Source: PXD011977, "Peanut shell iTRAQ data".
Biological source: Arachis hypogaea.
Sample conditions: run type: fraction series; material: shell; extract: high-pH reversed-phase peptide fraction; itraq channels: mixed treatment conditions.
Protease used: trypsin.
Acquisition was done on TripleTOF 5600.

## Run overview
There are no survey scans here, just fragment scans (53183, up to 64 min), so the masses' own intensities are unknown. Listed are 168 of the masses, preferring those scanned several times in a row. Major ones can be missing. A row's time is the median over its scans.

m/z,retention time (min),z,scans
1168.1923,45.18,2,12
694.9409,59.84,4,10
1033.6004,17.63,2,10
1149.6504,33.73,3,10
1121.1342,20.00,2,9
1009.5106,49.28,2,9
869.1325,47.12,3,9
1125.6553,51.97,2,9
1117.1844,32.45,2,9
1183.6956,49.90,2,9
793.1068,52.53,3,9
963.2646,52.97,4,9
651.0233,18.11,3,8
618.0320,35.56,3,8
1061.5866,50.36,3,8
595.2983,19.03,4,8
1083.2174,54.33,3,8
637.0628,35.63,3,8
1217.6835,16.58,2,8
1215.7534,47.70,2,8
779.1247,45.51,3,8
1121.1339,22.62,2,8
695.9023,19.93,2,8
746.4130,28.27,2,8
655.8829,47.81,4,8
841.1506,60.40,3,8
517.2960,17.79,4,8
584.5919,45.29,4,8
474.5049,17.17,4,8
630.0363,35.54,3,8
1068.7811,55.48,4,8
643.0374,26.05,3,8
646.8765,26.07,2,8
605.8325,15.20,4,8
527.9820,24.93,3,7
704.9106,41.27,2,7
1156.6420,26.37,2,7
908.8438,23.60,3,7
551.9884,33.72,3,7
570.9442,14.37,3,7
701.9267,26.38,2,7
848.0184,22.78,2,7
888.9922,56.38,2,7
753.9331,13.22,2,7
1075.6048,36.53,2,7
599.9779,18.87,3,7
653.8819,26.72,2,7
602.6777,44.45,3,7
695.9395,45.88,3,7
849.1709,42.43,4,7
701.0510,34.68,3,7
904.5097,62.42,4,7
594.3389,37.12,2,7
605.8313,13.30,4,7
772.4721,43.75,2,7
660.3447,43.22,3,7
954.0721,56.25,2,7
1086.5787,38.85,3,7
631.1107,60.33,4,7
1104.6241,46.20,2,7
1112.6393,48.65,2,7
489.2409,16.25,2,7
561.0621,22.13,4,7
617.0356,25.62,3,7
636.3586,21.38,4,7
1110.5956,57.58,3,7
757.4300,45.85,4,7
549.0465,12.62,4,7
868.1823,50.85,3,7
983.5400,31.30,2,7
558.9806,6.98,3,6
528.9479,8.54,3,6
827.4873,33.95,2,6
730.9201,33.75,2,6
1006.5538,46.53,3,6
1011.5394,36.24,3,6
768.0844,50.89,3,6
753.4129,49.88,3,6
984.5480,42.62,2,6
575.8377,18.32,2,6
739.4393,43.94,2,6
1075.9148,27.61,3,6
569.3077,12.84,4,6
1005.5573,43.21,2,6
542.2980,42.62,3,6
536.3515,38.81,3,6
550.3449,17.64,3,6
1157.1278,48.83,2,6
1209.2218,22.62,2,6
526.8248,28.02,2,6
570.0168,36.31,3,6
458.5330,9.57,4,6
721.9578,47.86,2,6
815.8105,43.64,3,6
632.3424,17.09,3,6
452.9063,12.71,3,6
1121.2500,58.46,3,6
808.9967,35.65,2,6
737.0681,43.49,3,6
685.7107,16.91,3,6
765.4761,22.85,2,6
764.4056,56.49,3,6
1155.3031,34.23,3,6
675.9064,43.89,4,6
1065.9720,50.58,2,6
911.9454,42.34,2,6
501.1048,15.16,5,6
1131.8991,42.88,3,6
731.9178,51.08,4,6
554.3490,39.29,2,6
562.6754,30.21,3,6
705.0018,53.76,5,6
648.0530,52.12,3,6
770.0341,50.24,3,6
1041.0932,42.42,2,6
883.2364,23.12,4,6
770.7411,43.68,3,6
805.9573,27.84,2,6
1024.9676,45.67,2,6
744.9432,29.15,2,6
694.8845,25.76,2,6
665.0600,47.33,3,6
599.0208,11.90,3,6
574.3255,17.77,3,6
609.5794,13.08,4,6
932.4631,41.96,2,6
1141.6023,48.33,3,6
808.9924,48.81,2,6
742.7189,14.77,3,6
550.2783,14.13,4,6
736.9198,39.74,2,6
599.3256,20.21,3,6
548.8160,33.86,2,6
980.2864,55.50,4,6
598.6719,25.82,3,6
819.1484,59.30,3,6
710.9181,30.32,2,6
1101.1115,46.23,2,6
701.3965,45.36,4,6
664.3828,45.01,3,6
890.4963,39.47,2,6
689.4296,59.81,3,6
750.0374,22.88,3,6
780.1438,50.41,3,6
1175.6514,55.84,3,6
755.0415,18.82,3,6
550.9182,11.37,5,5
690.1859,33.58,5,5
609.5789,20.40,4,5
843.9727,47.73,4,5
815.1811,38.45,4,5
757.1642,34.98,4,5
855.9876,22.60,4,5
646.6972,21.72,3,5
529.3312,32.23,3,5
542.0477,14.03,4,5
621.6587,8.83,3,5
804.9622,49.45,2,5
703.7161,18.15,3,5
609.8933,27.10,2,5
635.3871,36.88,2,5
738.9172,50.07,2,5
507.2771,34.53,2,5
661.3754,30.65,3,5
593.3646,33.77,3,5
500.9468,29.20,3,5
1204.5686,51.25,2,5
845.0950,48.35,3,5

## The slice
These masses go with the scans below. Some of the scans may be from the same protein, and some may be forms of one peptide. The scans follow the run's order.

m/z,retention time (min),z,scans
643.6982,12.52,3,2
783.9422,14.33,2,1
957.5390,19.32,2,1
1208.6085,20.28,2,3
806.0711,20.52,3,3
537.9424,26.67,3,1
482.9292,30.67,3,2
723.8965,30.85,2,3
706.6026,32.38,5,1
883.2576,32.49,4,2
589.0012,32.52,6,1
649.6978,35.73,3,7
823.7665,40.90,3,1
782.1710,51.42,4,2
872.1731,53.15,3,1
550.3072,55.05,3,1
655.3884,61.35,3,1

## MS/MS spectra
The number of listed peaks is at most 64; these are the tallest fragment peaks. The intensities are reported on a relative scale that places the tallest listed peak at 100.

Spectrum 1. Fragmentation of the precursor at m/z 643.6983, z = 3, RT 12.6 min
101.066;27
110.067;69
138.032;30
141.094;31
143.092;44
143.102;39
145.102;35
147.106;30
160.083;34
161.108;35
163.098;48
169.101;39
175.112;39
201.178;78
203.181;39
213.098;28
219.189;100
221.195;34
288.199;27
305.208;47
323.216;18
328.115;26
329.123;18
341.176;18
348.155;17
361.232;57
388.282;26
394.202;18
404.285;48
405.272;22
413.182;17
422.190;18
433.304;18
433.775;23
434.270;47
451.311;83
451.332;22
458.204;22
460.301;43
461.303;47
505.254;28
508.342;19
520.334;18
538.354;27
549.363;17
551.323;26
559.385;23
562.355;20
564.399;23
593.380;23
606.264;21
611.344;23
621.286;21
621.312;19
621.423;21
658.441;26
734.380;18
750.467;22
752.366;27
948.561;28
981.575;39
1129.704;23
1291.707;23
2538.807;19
Identified fragments:
451.311: y1 +K(+304.21)
564.399: y2 +I
750.467: y4 +DA
1291.707: y9
404.285: b1 +(+304.21)-V
551.323: b2 +M(+15.99)
433.304: y1-H2O
734.380: b4-H2O
Top candidate: (+304.21)-VM(+15.99)SNQEAVDAIK(+304.21)
Match probability: 90%
Could also be: none in contention
Protein: protein-serine/threonine phosphatase (Ahy_B03g066170, A0A445A3G6)

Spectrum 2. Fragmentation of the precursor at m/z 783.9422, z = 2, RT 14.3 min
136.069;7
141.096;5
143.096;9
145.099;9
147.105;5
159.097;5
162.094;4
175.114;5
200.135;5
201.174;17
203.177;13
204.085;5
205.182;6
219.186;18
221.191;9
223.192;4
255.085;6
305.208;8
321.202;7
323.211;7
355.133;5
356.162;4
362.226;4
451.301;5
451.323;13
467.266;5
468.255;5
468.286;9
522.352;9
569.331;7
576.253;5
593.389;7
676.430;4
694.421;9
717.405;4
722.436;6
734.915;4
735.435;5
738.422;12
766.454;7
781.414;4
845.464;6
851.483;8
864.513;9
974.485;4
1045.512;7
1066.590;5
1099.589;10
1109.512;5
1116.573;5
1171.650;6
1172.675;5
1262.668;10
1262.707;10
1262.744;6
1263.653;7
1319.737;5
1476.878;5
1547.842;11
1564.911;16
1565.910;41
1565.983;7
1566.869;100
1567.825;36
Identified fragments:
451.323: y1 +K(+304.21)
522.352: y2 +A
593.389: y3 +A
722.436: y4 +E
851.483: y5 +E
1099.589: y7 +TF
569.331: b2 +(+304.21)-YT
974.485: b5 +FEE
1045.512: b6 +A
1116.573: b7 +A
1566.869: parent
Top candidate: (+304.21)-YTFEEAAK(+304.21)
Match probability: 90%
Could also be: none in contention
Protein: Enoyl reductase (ER) domain-containing protein (Ahy_A03g012282, A0A445DSZ0)

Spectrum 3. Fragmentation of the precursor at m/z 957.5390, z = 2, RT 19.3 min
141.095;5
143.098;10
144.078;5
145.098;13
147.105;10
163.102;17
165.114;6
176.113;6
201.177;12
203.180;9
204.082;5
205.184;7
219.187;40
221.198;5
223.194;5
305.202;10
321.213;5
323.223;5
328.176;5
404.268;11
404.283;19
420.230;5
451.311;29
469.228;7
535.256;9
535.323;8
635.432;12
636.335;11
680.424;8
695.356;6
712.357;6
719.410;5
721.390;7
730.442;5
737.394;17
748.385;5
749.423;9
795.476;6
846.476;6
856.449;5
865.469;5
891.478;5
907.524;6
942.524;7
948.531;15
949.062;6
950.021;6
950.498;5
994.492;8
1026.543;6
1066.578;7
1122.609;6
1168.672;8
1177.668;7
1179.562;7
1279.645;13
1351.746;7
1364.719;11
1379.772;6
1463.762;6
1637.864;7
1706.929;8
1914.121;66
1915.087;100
Identified fragments:
451.311: y1 +K(+304.21)
635.432: y3 +AI
1177.668: y8
404.283: b1 +(+304.21)-V
535.323: b2 +M
737.394: b4 +SN(+0.98)
994.492: b6 +QE
1463.762: b11
948.531: parent-H2O++
Top candidate: (+304.21)-VMSN(+0.98)QEAVDAIK(+304.21)
Match probability: 98%
Could also be: none in contention
Protein: protein-serine/threonine phosphatase (Ahy_B03g066170, A0A445A3G6)

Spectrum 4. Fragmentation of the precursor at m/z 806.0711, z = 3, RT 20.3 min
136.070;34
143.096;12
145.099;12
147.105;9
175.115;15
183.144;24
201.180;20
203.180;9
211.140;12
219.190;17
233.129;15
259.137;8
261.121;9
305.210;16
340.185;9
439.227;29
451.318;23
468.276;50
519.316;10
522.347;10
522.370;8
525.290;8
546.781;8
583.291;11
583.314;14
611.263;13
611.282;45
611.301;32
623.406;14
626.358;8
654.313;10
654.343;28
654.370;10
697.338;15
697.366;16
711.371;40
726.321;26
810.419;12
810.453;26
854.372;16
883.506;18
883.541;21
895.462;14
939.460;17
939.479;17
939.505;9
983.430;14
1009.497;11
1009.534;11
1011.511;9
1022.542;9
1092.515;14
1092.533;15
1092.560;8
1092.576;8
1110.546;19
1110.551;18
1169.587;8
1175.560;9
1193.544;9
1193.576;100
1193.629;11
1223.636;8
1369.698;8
Identified fragments:
439.227: y3 +YTR
611.282: y5 +GD
726.321: y6 +N(+0.98)
854.372: y7 +Q
983.430: y8 +E
1193.544: y10 +PL
468.276: b1 +(+304.21)-Y
525.290: b2 +G
654.343: b3 +E
711.371: b4 +G
895.462: b6 +PS
1009.497: b7 +N
1110.546: b8 +T
1223.636: b9 +L
259.137: y2-NH3
1175.560: y10-H2O
1092.533: b8-H2O
626.358: a3
Top candidate: (+304.21)-YGEGPSNTLPLEQN(+0.98)GDYTR
Match probability: 99%
Could also be: none in contention
Protein: Nucleoside phosphorylase domain-containing protein (Ahy_B10g104911, A0A444X720)

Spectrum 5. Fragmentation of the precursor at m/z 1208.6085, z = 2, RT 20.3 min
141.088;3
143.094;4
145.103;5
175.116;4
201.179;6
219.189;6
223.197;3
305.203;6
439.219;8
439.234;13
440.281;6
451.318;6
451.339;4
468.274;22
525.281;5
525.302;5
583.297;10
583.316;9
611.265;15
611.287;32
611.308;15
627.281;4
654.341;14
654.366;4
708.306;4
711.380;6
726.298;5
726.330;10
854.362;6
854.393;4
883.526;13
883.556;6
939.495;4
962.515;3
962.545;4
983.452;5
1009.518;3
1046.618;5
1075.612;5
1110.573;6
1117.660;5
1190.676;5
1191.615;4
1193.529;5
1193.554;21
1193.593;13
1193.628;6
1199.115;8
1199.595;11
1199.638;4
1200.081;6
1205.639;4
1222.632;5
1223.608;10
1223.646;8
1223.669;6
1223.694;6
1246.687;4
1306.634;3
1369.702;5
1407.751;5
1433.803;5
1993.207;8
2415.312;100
Same neutral mass as scan 4, in a different charge state and at about the same time. The peaks in common include scan 4's b1, b2, b3, y3, y5, y7 and y10.
Identified fragments:
175.116: y1 +R
439.234: y3 +YT
611.287: y5 +GD
726.298: y6 +N(+0.98)
854.362: y7 +Q
1193.554: y10 +PLE
1306.634: y11 +L
468.274: b1 +(+304.21)-Y
525.302: b2 +G
654.341: b3 +E
1223.608: b9
708.306: y6-H2O
440.281: a1
1199.595: parent-H2O++
1200.081: parent-NH3++
Top candidate: (+304.21)-YGEGPSNTLPLEQN(+0.98)GDYTR
Match probability: 98%
Could also be: none in contention
Protein: Nucleoside phosphorylase domain-containing protein (Ahy_B10g104911, A0A444X720)

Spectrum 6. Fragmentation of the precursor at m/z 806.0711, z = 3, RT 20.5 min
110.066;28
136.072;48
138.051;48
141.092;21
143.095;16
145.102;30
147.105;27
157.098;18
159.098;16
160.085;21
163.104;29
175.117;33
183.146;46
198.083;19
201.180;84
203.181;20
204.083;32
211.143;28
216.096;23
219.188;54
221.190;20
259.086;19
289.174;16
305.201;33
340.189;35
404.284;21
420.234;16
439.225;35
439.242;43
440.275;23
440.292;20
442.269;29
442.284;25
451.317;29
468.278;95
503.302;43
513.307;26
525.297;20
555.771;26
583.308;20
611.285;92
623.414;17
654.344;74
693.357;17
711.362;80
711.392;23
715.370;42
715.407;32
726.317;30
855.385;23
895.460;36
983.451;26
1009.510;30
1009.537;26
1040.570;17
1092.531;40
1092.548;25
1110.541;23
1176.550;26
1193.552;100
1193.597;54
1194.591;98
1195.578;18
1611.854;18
The same precursor as scan 4 and at about the same time. Recurring here: that scan's b4, b6, b7, b8, y3, y5, y6 and y10.
Identified fragments:
175.117: y1 +R
439.225: y3 +YT
611.285: y5 +GD
726.317: y6 +N(+0.98)
1193.552: y10
468.278: b1 +(+304.21)-Y
525.297: b2 +G
654.344: b3 +E
711.362: b4 +G
895.460: b6 +PS
1009.510: b7 +N
1110.541: b8 +T
693.357: b4-H2O
1092.531: b8-H2O
440.275: a1
340.189: internal-PLE
Top candidate: (+304.21)-YGEGPSNTLPLEQN(+0.98)GDYTR
Match probability: 98%
Could also be: none in contention
Protein: Nucleoside phosphorylase domain-containing protein (Ahy_B10g104911, A0A444X720)

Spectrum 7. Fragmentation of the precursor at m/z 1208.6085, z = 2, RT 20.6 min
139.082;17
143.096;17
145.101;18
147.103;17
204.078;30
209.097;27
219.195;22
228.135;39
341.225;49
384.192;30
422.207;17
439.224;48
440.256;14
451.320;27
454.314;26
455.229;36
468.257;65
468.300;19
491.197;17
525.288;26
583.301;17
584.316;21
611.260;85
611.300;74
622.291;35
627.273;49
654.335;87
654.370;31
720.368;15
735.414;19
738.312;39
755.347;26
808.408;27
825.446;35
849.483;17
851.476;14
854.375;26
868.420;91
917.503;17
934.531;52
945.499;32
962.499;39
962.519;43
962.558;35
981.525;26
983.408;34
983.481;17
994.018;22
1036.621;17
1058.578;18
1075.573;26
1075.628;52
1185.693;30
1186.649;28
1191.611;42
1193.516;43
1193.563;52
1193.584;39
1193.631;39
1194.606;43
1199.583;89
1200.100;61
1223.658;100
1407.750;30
The same precursor as scan 5 and at about the same time. Recurring here: scan 5's b3, y3, y7 and y10.
Identified fragments:
439.224: y3 +YTR
854.375: y7
983.408: y8 +E
1193.563: y10 +PL
525.288: b2 +(+304.21)-YG
654.335: b3 +E
808.408: b5 +GP
422.207: y3-NH3
1199.583: parent-H2O++
Top candidate: (+304.21)-YGEGPSNTLPLEQN(+0.98)GDYTR
Match probability: 50%
Could also be: (+304.21)-YGEGPSNTLPLEQ(+0.98)NGDYTR (confidence 5%); other (confidence 45%)
Same sequence; the site is what is uncertain.
Protein: Nucleoside phosphorylase domain-containing protein (Ahy_B10g104911, A0A444X720), if the peptide is right

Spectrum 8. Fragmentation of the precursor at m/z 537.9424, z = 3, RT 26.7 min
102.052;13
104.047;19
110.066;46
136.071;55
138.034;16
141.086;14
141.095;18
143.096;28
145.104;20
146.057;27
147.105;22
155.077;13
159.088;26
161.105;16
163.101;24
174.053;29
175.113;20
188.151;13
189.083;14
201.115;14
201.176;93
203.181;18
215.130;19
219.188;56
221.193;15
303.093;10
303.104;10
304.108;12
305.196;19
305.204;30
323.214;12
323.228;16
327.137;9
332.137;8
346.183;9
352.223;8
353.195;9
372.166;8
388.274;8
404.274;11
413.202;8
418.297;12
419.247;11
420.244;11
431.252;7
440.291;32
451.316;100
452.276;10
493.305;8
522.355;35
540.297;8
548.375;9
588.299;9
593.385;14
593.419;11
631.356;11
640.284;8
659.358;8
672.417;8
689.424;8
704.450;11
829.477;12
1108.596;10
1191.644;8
Identified fragments:
451.316: y1 +K(+304.21)
522.355: y2 +A
593.385: y3 +A
303.104: b2 +(+42.01)-ME
Top candidate: (+42.01)-MELQSEMQAAK(+304.21)
Match probability: 90%
Could also be: none in contention
Protein: isoflavone 7-O-methyltransferase (Ahy_B07g087196, A0A444YBG4)

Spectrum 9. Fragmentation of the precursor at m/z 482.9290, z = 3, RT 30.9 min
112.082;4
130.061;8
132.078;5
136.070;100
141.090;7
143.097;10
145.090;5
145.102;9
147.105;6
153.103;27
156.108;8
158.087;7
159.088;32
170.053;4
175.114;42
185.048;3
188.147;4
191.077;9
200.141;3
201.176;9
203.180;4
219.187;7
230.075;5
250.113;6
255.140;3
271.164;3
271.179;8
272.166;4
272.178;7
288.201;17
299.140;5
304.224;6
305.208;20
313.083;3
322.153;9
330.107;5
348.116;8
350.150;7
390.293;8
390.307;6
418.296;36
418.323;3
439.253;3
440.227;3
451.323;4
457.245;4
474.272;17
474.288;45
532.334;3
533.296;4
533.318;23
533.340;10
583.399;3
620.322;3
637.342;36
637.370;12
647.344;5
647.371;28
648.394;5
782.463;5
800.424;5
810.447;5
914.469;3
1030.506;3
Identified fragments:
288.201: y2 +LR
474.288: y3 +W
637.342: y4 +Y
800.424: y5 +Y
914.469: y6 +N
418.296: b1 +(+304.21)-I
533.318: b2 +D
647.371: b3 +N
271.179: y2-NH3
620.322: y4-NH3
390.307: a1
Top candidate: (+304.21)-IDNYYWLR
Match probability: 99%
Could also be: none in contention
Protein: Prolyl endopeptidase (Ahy_B09g099617, A0A444XV98)

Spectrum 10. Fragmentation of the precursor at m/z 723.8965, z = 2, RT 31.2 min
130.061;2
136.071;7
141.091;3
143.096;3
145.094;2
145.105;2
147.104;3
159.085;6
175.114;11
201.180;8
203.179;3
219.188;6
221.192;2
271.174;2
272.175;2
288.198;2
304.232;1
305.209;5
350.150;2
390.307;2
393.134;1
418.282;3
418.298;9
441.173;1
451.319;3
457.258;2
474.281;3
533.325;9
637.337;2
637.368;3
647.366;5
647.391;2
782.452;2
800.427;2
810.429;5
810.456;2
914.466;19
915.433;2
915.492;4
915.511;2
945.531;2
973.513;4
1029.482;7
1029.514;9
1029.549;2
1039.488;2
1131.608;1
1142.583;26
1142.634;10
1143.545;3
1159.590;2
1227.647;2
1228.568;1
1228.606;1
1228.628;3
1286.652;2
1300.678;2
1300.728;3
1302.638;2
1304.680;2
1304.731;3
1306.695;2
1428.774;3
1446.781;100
The same neutral mass as scan 9, in a different charge state and at about the same time. Recurring here: scan 9's b1, b2, b3, y2, y3, y4 and y6.
Identified fragments:
288.198: y2 +LR
474.281: y3 +W
637.337: y4 +Y
914.466: y6 +NY
1029.482: y7 +D
418.298: b1 +(+304.21)-I
533.325: b2 +D
647.366: b3 +N
810.429: b4 +Y
973.513: b5 +Y
1159.590: b6 +W
271.174: y2-NH3
457.258: y3-NH3
390.307: a1
Top candidate: (+304.21)-IDNYYWLR
Match probability: 99%
Could also be: none in contention
Protein: Prolyl endopeptidase (Ahy_B09g099617, A0A444XV98)

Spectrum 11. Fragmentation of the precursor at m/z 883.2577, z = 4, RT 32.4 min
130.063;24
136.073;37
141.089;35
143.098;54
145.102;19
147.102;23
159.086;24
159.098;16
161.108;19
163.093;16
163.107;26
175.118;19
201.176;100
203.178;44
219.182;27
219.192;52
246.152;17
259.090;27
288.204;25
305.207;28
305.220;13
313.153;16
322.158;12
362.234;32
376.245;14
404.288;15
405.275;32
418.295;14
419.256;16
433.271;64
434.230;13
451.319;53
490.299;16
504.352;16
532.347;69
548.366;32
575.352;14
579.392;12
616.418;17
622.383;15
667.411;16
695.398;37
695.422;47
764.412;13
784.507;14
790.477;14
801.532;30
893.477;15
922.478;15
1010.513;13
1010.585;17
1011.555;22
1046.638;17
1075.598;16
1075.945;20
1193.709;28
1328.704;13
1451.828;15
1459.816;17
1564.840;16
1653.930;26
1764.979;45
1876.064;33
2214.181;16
Identified fragments:
451.319: y1 +K(+304.21)
548.366: y2 +P
801.532: y4 +PR
1564.840: y10
1876.064: y13 +PLT
362.234: b1 +(+304.21)-G
433.271: b2 +A
532.347: b3 +V
695.398: b4 +Y
1010.513: b6 +WE
1653.930: b9 +PNK(+304.21)
784.507: y4-NH3
405.275: a2
504.352: a3
667.411: a4
1764.979: parent++
Top candidate: (+304.21)-GAVYWEPNK(+304.21)PLTIEEFNMPRPK(+304.21) via the M+1 peak
Match probability: 85%
Could also be: other (confidence 15%)
Protein: Enoyl reductase (ER) domain-containing protein (Ahy_A03g012282, A0A445DSZ0)

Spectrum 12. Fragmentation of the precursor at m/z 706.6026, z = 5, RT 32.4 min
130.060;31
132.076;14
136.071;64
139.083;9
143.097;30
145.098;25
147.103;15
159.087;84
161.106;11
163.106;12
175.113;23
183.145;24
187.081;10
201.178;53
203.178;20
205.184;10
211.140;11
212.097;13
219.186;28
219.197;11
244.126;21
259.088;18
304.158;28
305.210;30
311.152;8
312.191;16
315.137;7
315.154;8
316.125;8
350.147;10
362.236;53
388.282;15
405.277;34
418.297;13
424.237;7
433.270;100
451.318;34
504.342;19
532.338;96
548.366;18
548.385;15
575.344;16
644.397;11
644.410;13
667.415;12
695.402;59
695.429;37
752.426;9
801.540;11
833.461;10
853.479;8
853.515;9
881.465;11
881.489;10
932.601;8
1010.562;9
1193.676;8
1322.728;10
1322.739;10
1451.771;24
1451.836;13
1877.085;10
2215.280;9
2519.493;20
Identified fragments:
451.318: y1 +K(+304.21)
548.366: y2 +P
801.540: y4 +PR
1193.676: y7 +FNM
1322.728: y8 +E
1451.771: y9 +E
833.461: y11++ +TI
362.236: b1 +(+304.21)-G
433.270: b2 +A
532.338: b3 +V
695.402: b4 +Y
881.489: b5 +W
405.277: a2
504.342: a3
312.191: internal-PLT
Top candidate: (+304.21)-GAVYWEPNK(+304.21)PLTIEEFNMPRPK(+304.21)
Match probability: 99%
Could also be: none in contention
Protein: Enoyl reductase (ER) domain-containing protein (Ahy_A03g012282, A0A445DSZ0)

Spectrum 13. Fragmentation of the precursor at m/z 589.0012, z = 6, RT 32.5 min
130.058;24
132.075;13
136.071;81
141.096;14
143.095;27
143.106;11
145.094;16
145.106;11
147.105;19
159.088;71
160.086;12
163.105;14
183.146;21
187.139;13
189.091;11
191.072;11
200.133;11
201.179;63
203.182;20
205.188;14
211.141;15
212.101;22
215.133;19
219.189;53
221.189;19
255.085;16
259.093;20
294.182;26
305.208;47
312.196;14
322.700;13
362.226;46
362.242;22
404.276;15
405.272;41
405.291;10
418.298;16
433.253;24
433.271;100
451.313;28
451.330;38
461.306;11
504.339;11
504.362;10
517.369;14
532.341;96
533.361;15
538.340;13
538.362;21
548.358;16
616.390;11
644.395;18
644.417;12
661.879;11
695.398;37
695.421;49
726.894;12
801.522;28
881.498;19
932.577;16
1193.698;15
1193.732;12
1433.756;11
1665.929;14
The same neutral mass as scan 12, in a different charge state and at about the same time. Shared peaks include scan 12's b2, b3, b4, b5, y1, y4 and y7.
Identified fragments:
451.313: y1 +K(+304.21)
801.522: y4 +PRP
932.577: y5 +M
1193.698: y7 +FN
433.271: b2 +(+304.21)-GA
532.341: b3 +V
695.398: b4 +Y
881.498: b5 +W
1433.756: y9-H2O
405.272: a2
504.339: a3
Top candidate: (+304.21)-GAVYWEPNK(+304.21)PLTIEEFNMPRPK(+304.21)
Match probability: 90%
Could also be: none in contention
Protein: Enoyl reductase (ER) domain-containing protein (Ahy_A03g012282, A0A445DSZ0)

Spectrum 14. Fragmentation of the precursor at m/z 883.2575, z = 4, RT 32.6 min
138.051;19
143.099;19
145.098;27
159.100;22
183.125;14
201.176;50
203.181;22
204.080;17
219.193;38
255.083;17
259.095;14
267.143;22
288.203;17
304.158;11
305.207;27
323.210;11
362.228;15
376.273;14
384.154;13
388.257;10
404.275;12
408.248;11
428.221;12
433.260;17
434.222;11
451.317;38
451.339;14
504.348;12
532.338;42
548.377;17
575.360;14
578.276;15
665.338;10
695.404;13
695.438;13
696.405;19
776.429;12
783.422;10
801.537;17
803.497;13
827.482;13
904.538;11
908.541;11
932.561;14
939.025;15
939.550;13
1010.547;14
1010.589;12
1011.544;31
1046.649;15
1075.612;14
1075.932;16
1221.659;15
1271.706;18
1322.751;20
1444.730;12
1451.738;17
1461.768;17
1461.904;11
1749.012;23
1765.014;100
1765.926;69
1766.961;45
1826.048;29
Relative to scan 12, the neutral mass is about 1.02 Da heavier. The peaks in common include scan 12's b1, b3, b4, y1, y2 and y4.
Identified fragments:
451.317: y1 +K(+304.21)
548.377: y2 +P
801.537: y4 +PR
932.561: y5 +M
783.422: y10++
939.025: y13++ +PLT
362.228: b1 +(+304.21)-G
532.338: b3 +AV
695.404: b4 +Y
504.348: a3
Top candidate: (+304.21)-GAVYWEPNK(+304.21)PLTIEEFN(+0.98)MPRPK(+304.21)
Match probability: 65%
Could also be: (+304.21)-GAVYWEPNK(+304.21)PLTIEEFNMPRPK(+304.21) via the M+1 peak (confidence 15%); other (confidence 20%)
Either deamidation, or the instrument picked a heavier isotope.
Protein: Enoyl reductase (ER) domain-containing protein (Ahy_A03g012282, A0A445DSZ0), if the peptide is right

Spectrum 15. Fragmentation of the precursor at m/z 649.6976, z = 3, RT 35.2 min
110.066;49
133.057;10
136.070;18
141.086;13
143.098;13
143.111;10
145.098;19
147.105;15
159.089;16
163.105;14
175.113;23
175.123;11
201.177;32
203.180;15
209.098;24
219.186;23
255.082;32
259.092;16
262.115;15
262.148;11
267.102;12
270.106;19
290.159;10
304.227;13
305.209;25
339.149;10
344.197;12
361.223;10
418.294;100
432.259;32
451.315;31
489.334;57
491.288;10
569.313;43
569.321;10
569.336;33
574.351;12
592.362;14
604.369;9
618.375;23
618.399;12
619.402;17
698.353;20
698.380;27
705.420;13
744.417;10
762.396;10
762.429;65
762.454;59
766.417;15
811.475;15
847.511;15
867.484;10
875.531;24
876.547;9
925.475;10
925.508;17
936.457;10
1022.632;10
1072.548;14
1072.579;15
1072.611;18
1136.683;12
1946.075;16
Identified fragments:
262.148: y2 +SR
361.223: y3 +V
432.259: y4 +A
569.313: y5 +H
698.353: y6 +E
925.475: y8 +NL
1072.548: y9 +F
418.294: b1 +(+304.21)-L
489.334: b2 +A
618.375: b3 +E
705.420: b4 +S
762.429: b5 +G
875.531: b6 +I
344.197: y3-NH3
744.417: b5-H2O
Top candidate: (+304.21)-LAESGIFNLEHAVSR
Match probability: 99%
Could also be: none in contention
Protein: Enoyl reductase (ER) domain-containing protein (Ahy_A03g012282, A0A445DSZ0)

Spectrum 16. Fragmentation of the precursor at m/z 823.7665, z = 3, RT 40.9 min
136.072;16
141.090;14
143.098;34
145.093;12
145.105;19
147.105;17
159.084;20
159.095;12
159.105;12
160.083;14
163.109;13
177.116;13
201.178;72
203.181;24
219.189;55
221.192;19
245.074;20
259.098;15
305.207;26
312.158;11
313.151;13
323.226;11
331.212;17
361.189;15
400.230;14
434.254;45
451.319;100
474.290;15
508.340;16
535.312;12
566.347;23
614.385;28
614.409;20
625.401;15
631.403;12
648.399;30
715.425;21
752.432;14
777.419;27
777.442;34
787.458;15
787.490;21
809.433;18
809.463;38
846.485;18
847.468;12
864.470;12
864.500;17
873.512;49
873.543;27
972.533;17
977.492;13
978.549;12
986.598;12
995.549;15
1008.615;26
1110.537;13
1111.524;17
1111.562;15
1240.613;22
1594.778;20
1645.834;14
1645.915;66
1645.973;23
Identified fragments: nothing assigned
Top candidate: no confident match

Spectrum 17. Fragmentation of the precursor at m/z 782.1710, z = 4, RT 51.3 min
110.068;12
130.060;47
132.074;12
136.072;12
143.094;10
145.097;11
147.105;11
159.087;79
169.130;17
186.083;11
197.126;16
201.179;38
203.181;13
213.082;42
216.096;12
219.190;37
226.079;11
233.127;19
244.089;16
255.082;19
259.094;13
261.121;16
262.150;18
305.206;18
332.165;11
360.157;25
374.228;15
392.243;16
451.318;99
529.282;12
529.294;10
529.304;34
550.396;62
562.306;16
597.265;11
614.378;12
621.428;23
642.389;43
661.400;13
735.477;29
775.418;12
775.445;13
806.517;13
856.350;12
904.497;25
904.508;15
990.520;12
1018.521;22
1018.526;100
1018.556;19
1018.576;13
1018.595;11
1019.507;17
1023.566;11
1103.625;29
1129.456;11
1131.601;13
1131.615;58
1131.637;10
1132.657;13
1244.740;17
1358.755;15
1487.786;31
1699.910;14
Identified fragments:
451.318: y1 +K(+304.21)
550.396: y2 +V
621.428: y3 +A
735.477: y4 +N
806.517: y5 +A
392.243: b1 +(+304.21)-S
529.304: b2 +H
642.389: b3 +L
904.497: b5 +FD
1018.526: b6 +N
1131.615: b7 +I
1358.755: b9 +IN
1487.786: b10 +E
1103.625: a7
360.157: internal-PDF
Top candidate: (+304.21)-SHLFDNIINEPDFWTDAANAVK(+304.21)
Match probability: 99%
Could also be: none in contention
Protein: protein-serine/threonine phosphatase (Ahy_B03g066170, A0A445A3G6)

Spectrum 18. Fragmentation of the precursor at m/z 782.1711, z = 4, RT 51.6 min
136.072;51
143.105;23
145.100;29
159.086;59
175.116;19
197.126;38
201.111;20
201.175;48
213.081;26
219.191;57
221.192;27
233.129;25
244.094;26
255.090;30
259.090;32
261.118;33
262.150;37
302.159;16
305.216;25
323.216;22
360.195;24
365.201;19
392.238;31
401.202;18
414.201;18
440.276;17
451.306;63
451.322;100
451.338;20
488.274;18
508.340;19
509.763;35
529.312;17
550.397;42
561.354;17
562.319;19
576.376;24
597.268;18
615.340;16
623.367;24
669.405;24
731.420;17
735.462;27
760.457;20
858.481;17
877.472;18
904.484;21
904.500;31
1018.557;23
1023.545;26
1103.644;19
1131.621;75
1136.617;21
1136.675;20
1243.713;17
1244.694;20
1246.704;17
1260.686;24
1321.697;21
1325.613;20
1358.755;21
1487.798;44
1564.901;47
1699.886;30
Same precursor as scan 17 and at about the same time. The peaks in common include that scan's b2, b5, b7, b9, b10, y1, y2 and y4.
Identified fragments:
451.322: y1 +K(+304.21)
550.397: y2 +V
735.462: y4 +NA
392.238: b1 +(+304.21)-S
529.312: b2 +H
904.484: b5 +LFD
509.763: b6++ +N
1131.621: b7 +I
1244.694: b8 +I
1358.755: b9 +N
1487.798: b10 +E
1699.886: b12 +PD
488.274: y7-NH3++
305.216: cleaved tag
Top candidate: (+304.21)-SHLFDNIINEPDFWTDAANAVK(+304.21)
Match probability: 99%
Could also be: none in contention
Protein: protein-serine/threonine phosphatase (Ahy_B03g066170, A0A445A3G6)

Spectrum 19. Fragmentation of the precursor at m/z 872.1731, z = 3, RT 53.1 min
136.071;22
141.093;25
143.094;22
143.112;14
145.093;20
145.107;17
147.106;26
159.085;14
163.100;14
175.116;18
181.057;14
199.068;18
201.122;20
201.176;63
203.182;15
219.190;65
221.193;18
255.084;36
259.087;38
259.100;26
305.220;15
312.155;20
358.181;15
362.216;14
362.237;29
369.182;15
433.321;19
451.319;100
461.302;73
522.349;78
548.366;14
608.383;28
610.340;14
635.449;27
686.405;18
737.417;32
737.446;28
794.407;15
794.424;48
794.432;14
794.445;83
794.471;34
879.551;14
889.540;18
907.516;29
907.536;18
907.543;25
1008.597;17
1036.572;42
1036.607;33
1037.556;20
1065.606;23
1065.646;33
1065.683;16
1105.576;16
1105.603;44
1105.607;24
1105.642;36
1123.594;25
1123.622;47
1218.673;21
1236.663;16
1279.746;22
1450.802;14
Identified fragments:
451.319: y1 +K(+304.21)
522.349: y2 +A
635.449: y3 +L
1008.597: y8
1065.606: y9 +G
362.237: b1 +(+304.21)-G
461.302: b2 +V
737.417: b4 +FE
794.432: b5 +G
907.516: b6 +L
1036.572: b7 +E
1123.594: b8 +S
1236.663: b9 +L
737.446: y13-H2O++
1105.576: b8-H2O
1218.673: b9-H2O
Top candidate: (+304.21)-GVFEGLESLVDVGGGTGTLAK(+304.21)
Match probability: 99%
Could also be: none in contention
Protein: isoflavone 7-O-methyltransferase (Ahy_B07g087196, A0A444YBG4)

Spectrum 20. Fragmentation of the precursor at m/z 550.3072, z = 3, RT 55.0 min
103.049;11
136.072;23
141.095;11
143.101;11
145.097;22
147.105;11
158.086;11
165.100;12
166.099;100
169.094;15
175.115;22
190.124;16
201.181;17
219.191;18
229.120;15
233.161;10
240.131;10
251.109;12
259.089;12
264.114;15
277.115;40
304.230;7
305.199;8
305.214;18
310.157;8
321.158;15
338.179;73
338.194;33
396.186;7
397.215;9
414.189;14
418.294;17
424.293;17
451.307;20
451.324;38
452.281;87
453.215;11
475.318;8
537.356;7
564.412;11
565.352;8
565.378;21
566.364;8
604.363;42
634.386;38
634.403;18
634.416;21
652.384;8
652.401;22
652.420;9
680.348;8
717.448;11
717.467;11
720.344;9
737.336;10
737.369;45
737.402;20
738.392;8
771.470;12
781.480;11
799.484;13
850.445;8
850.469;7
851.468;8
Identified fragments:
338.179: y2 +YR
453.215: y3 +D
680.348: y5 +NL
737.369: y6 +G
850.445: y7 +I
452.281: b1 +(+304.21)-F
565.378: b2 +L
652.401: b3 +S
799.484: b4 +F
321.158: y2-NH3
720.344: y6-NH3
634.386: b3-H2O
424.293: a1
771.470: a4
305.214: cleaved tag
Top candidate: (+304.21)-FLSFIGNLDYR
Match probability: 99%
Could also be: none in contention
Protein: RRM domain-containing protein (Ahy_B05g079566, A0A444ZAA2)

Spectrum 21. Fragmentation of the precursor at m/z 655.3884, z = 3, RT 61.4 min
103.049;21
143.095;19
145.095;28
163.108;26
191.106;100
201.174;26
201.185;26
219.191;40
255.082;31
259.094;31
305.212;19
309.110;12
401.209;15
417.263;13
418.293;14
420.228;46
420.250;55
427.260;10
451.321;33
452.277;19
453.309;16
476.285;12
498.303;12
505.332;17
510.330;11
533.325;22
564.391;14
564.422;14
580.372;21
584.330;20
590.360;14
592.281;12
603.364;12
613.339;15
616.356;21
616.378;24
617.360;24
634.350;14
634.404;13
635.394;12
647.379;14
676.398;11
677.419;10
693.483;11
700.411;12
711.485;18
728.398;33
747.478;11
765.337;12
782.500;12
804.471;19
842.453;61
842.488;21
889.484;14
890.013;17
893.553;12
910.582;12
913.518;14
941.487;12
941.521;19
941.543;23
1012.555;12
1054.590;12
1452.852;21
Identified fragments:
451.321: y1 +K(+304.21)
564.391: y2 +L
782.500: y4 +AF
910.582: y5 +Q
452.277: b1 +(+304.21)-F
728.398: b3 +FE
941.487: b5 +NV
1054.590: b6 +L
893.553: y5-NH3
700.411: a3
305.212: cleaved tag
Top candidate: (+304.21)-FFENVLQAFLK(+304.21)
Match probability: 70%
Could also be: other (confidence 30%)
Protein: Protein pelota homolog (Ahy_A09g043953, A0A445BJB4), if the peptide is right

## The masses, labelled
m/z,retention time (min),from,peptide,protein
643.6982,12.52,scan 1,(+304.21)-VM(+15.99)SNQEAVDAIK(+304.21),protein-serine/threonine phosphatase (A0A445A3G6)
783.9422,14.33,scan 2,(+304.21)-YTFEEAAK(+304.21),Enoyl reductase (ER) domain-containing protein (A0A445DSZ0)
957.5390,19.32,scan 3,(+304.21)-VMSN(+0.98)QEAVDAIK(+304.21),protein-serine/threonine phosphatase (A0A445A3G6)
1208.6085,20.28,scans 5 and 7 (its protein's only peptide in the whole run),(+304.21)-YGEGPSNTLPLEQN(+0.98)GDYTR,Nucleoside phosphorylase domain-containing protein (A0A444X720) (rests on one peptide)
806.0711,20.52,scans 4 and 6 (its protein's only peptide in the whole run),(+304.21)-YGEGPSNTLPLEQN(+0.98)GDYTR,Nucleoside phosphorylase domain-containing protein (A0A444X720) (rests on one peptide)
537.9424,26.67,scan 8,(+42.01)-MELQSEMQAAK(+304.21),isoflavone 7-O-methyltransferase (A0A444YBG4)
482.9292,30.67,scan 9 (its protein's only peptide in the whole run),(+304.21)-IDNYYWLR,Prolyl endopeptidase (A0A444XV98) (rests on one peptide)
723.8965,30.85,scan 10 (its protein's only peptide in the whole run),(+304.21)-IDNYYWLR,Prolyl endopeptidase (A0A444XV98) (rests on one peptide)
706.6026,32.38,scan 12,(+304.21)-GAVYWEPNK(+304.21)PLTIEEFNMPRPK(+304.21),Enoyl reductase (ER) domain-containing protein (A0A445DSZ0)
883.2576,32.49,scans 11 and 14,(+304.21)-GAVYWEPNK(+304.21)PLTIEEFNMPRPK(+304.21) via the M+1 peak,Enoyl reductase (ER) domain-containing protein (A0A445DSZ0)
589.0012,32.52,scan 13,(+304.21)-GAVYWEPNK(+304.21)PLTIEEFNMPRPK(+304.21),Enoyl reductase (ER) domain-containing protein (A0A445DSZ0)
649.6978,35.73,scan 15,(+304.21)-LAESGIFNLEHAVSR,Enoyl reductase (ER) domain-containing protein (A0A445DSZ0)
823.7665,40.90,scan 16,unassigned,-
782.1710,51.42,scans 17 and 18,(+304.21)-SHLFDNIINEPDFWTDAANAVK(+304.21),protein-serine/threonine phosphatase (A0A445A3G6)
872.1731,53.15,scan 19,(+304.21)-GVFEGLESLVDVGGGTGTLAK(+304.21),isoflavone 7-O-methyltransferase (A0A444YBG4)
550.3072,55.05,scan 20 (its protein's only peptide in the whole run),(+304.21)-FLSFIGNLDYR,RRM domain-containing protein (A0A444ZAA2) (rests on one peptide)
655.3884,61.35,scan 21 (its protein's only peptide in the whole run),(+304.21)-FFENVLQAFLK(+304.21) (uncertain),"Protein pelota homolog (A0A445BJB4), if the peptide is right (rests on one peptide)"

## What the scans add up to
- Scans 1, 3, 17 and 18: 2 peptides of protein-serine/threonine phosphatase (Ahy_B03g066170, A0A445A3G6). These scans cover residues 84-105 and 238-249 of its 282 residues.
- Scans 2, 11, 12, 13 and 15: 3 peptides of Enoyl reductase (ER) domain-containing protein (Ahy_A03g012282, A0A445DSZ0). These scans cover residues 61-82, 388-402 and 404-411 of its 430 residues. Scan 14 may belong here too.
- Scans 8 and 19: 2 peptides of isoflavone 7-O-methyltransferase (Ahy_B07g087196, A0A444YBG4). These scans cover residues 15-25 and 203-223 of its 376 residues.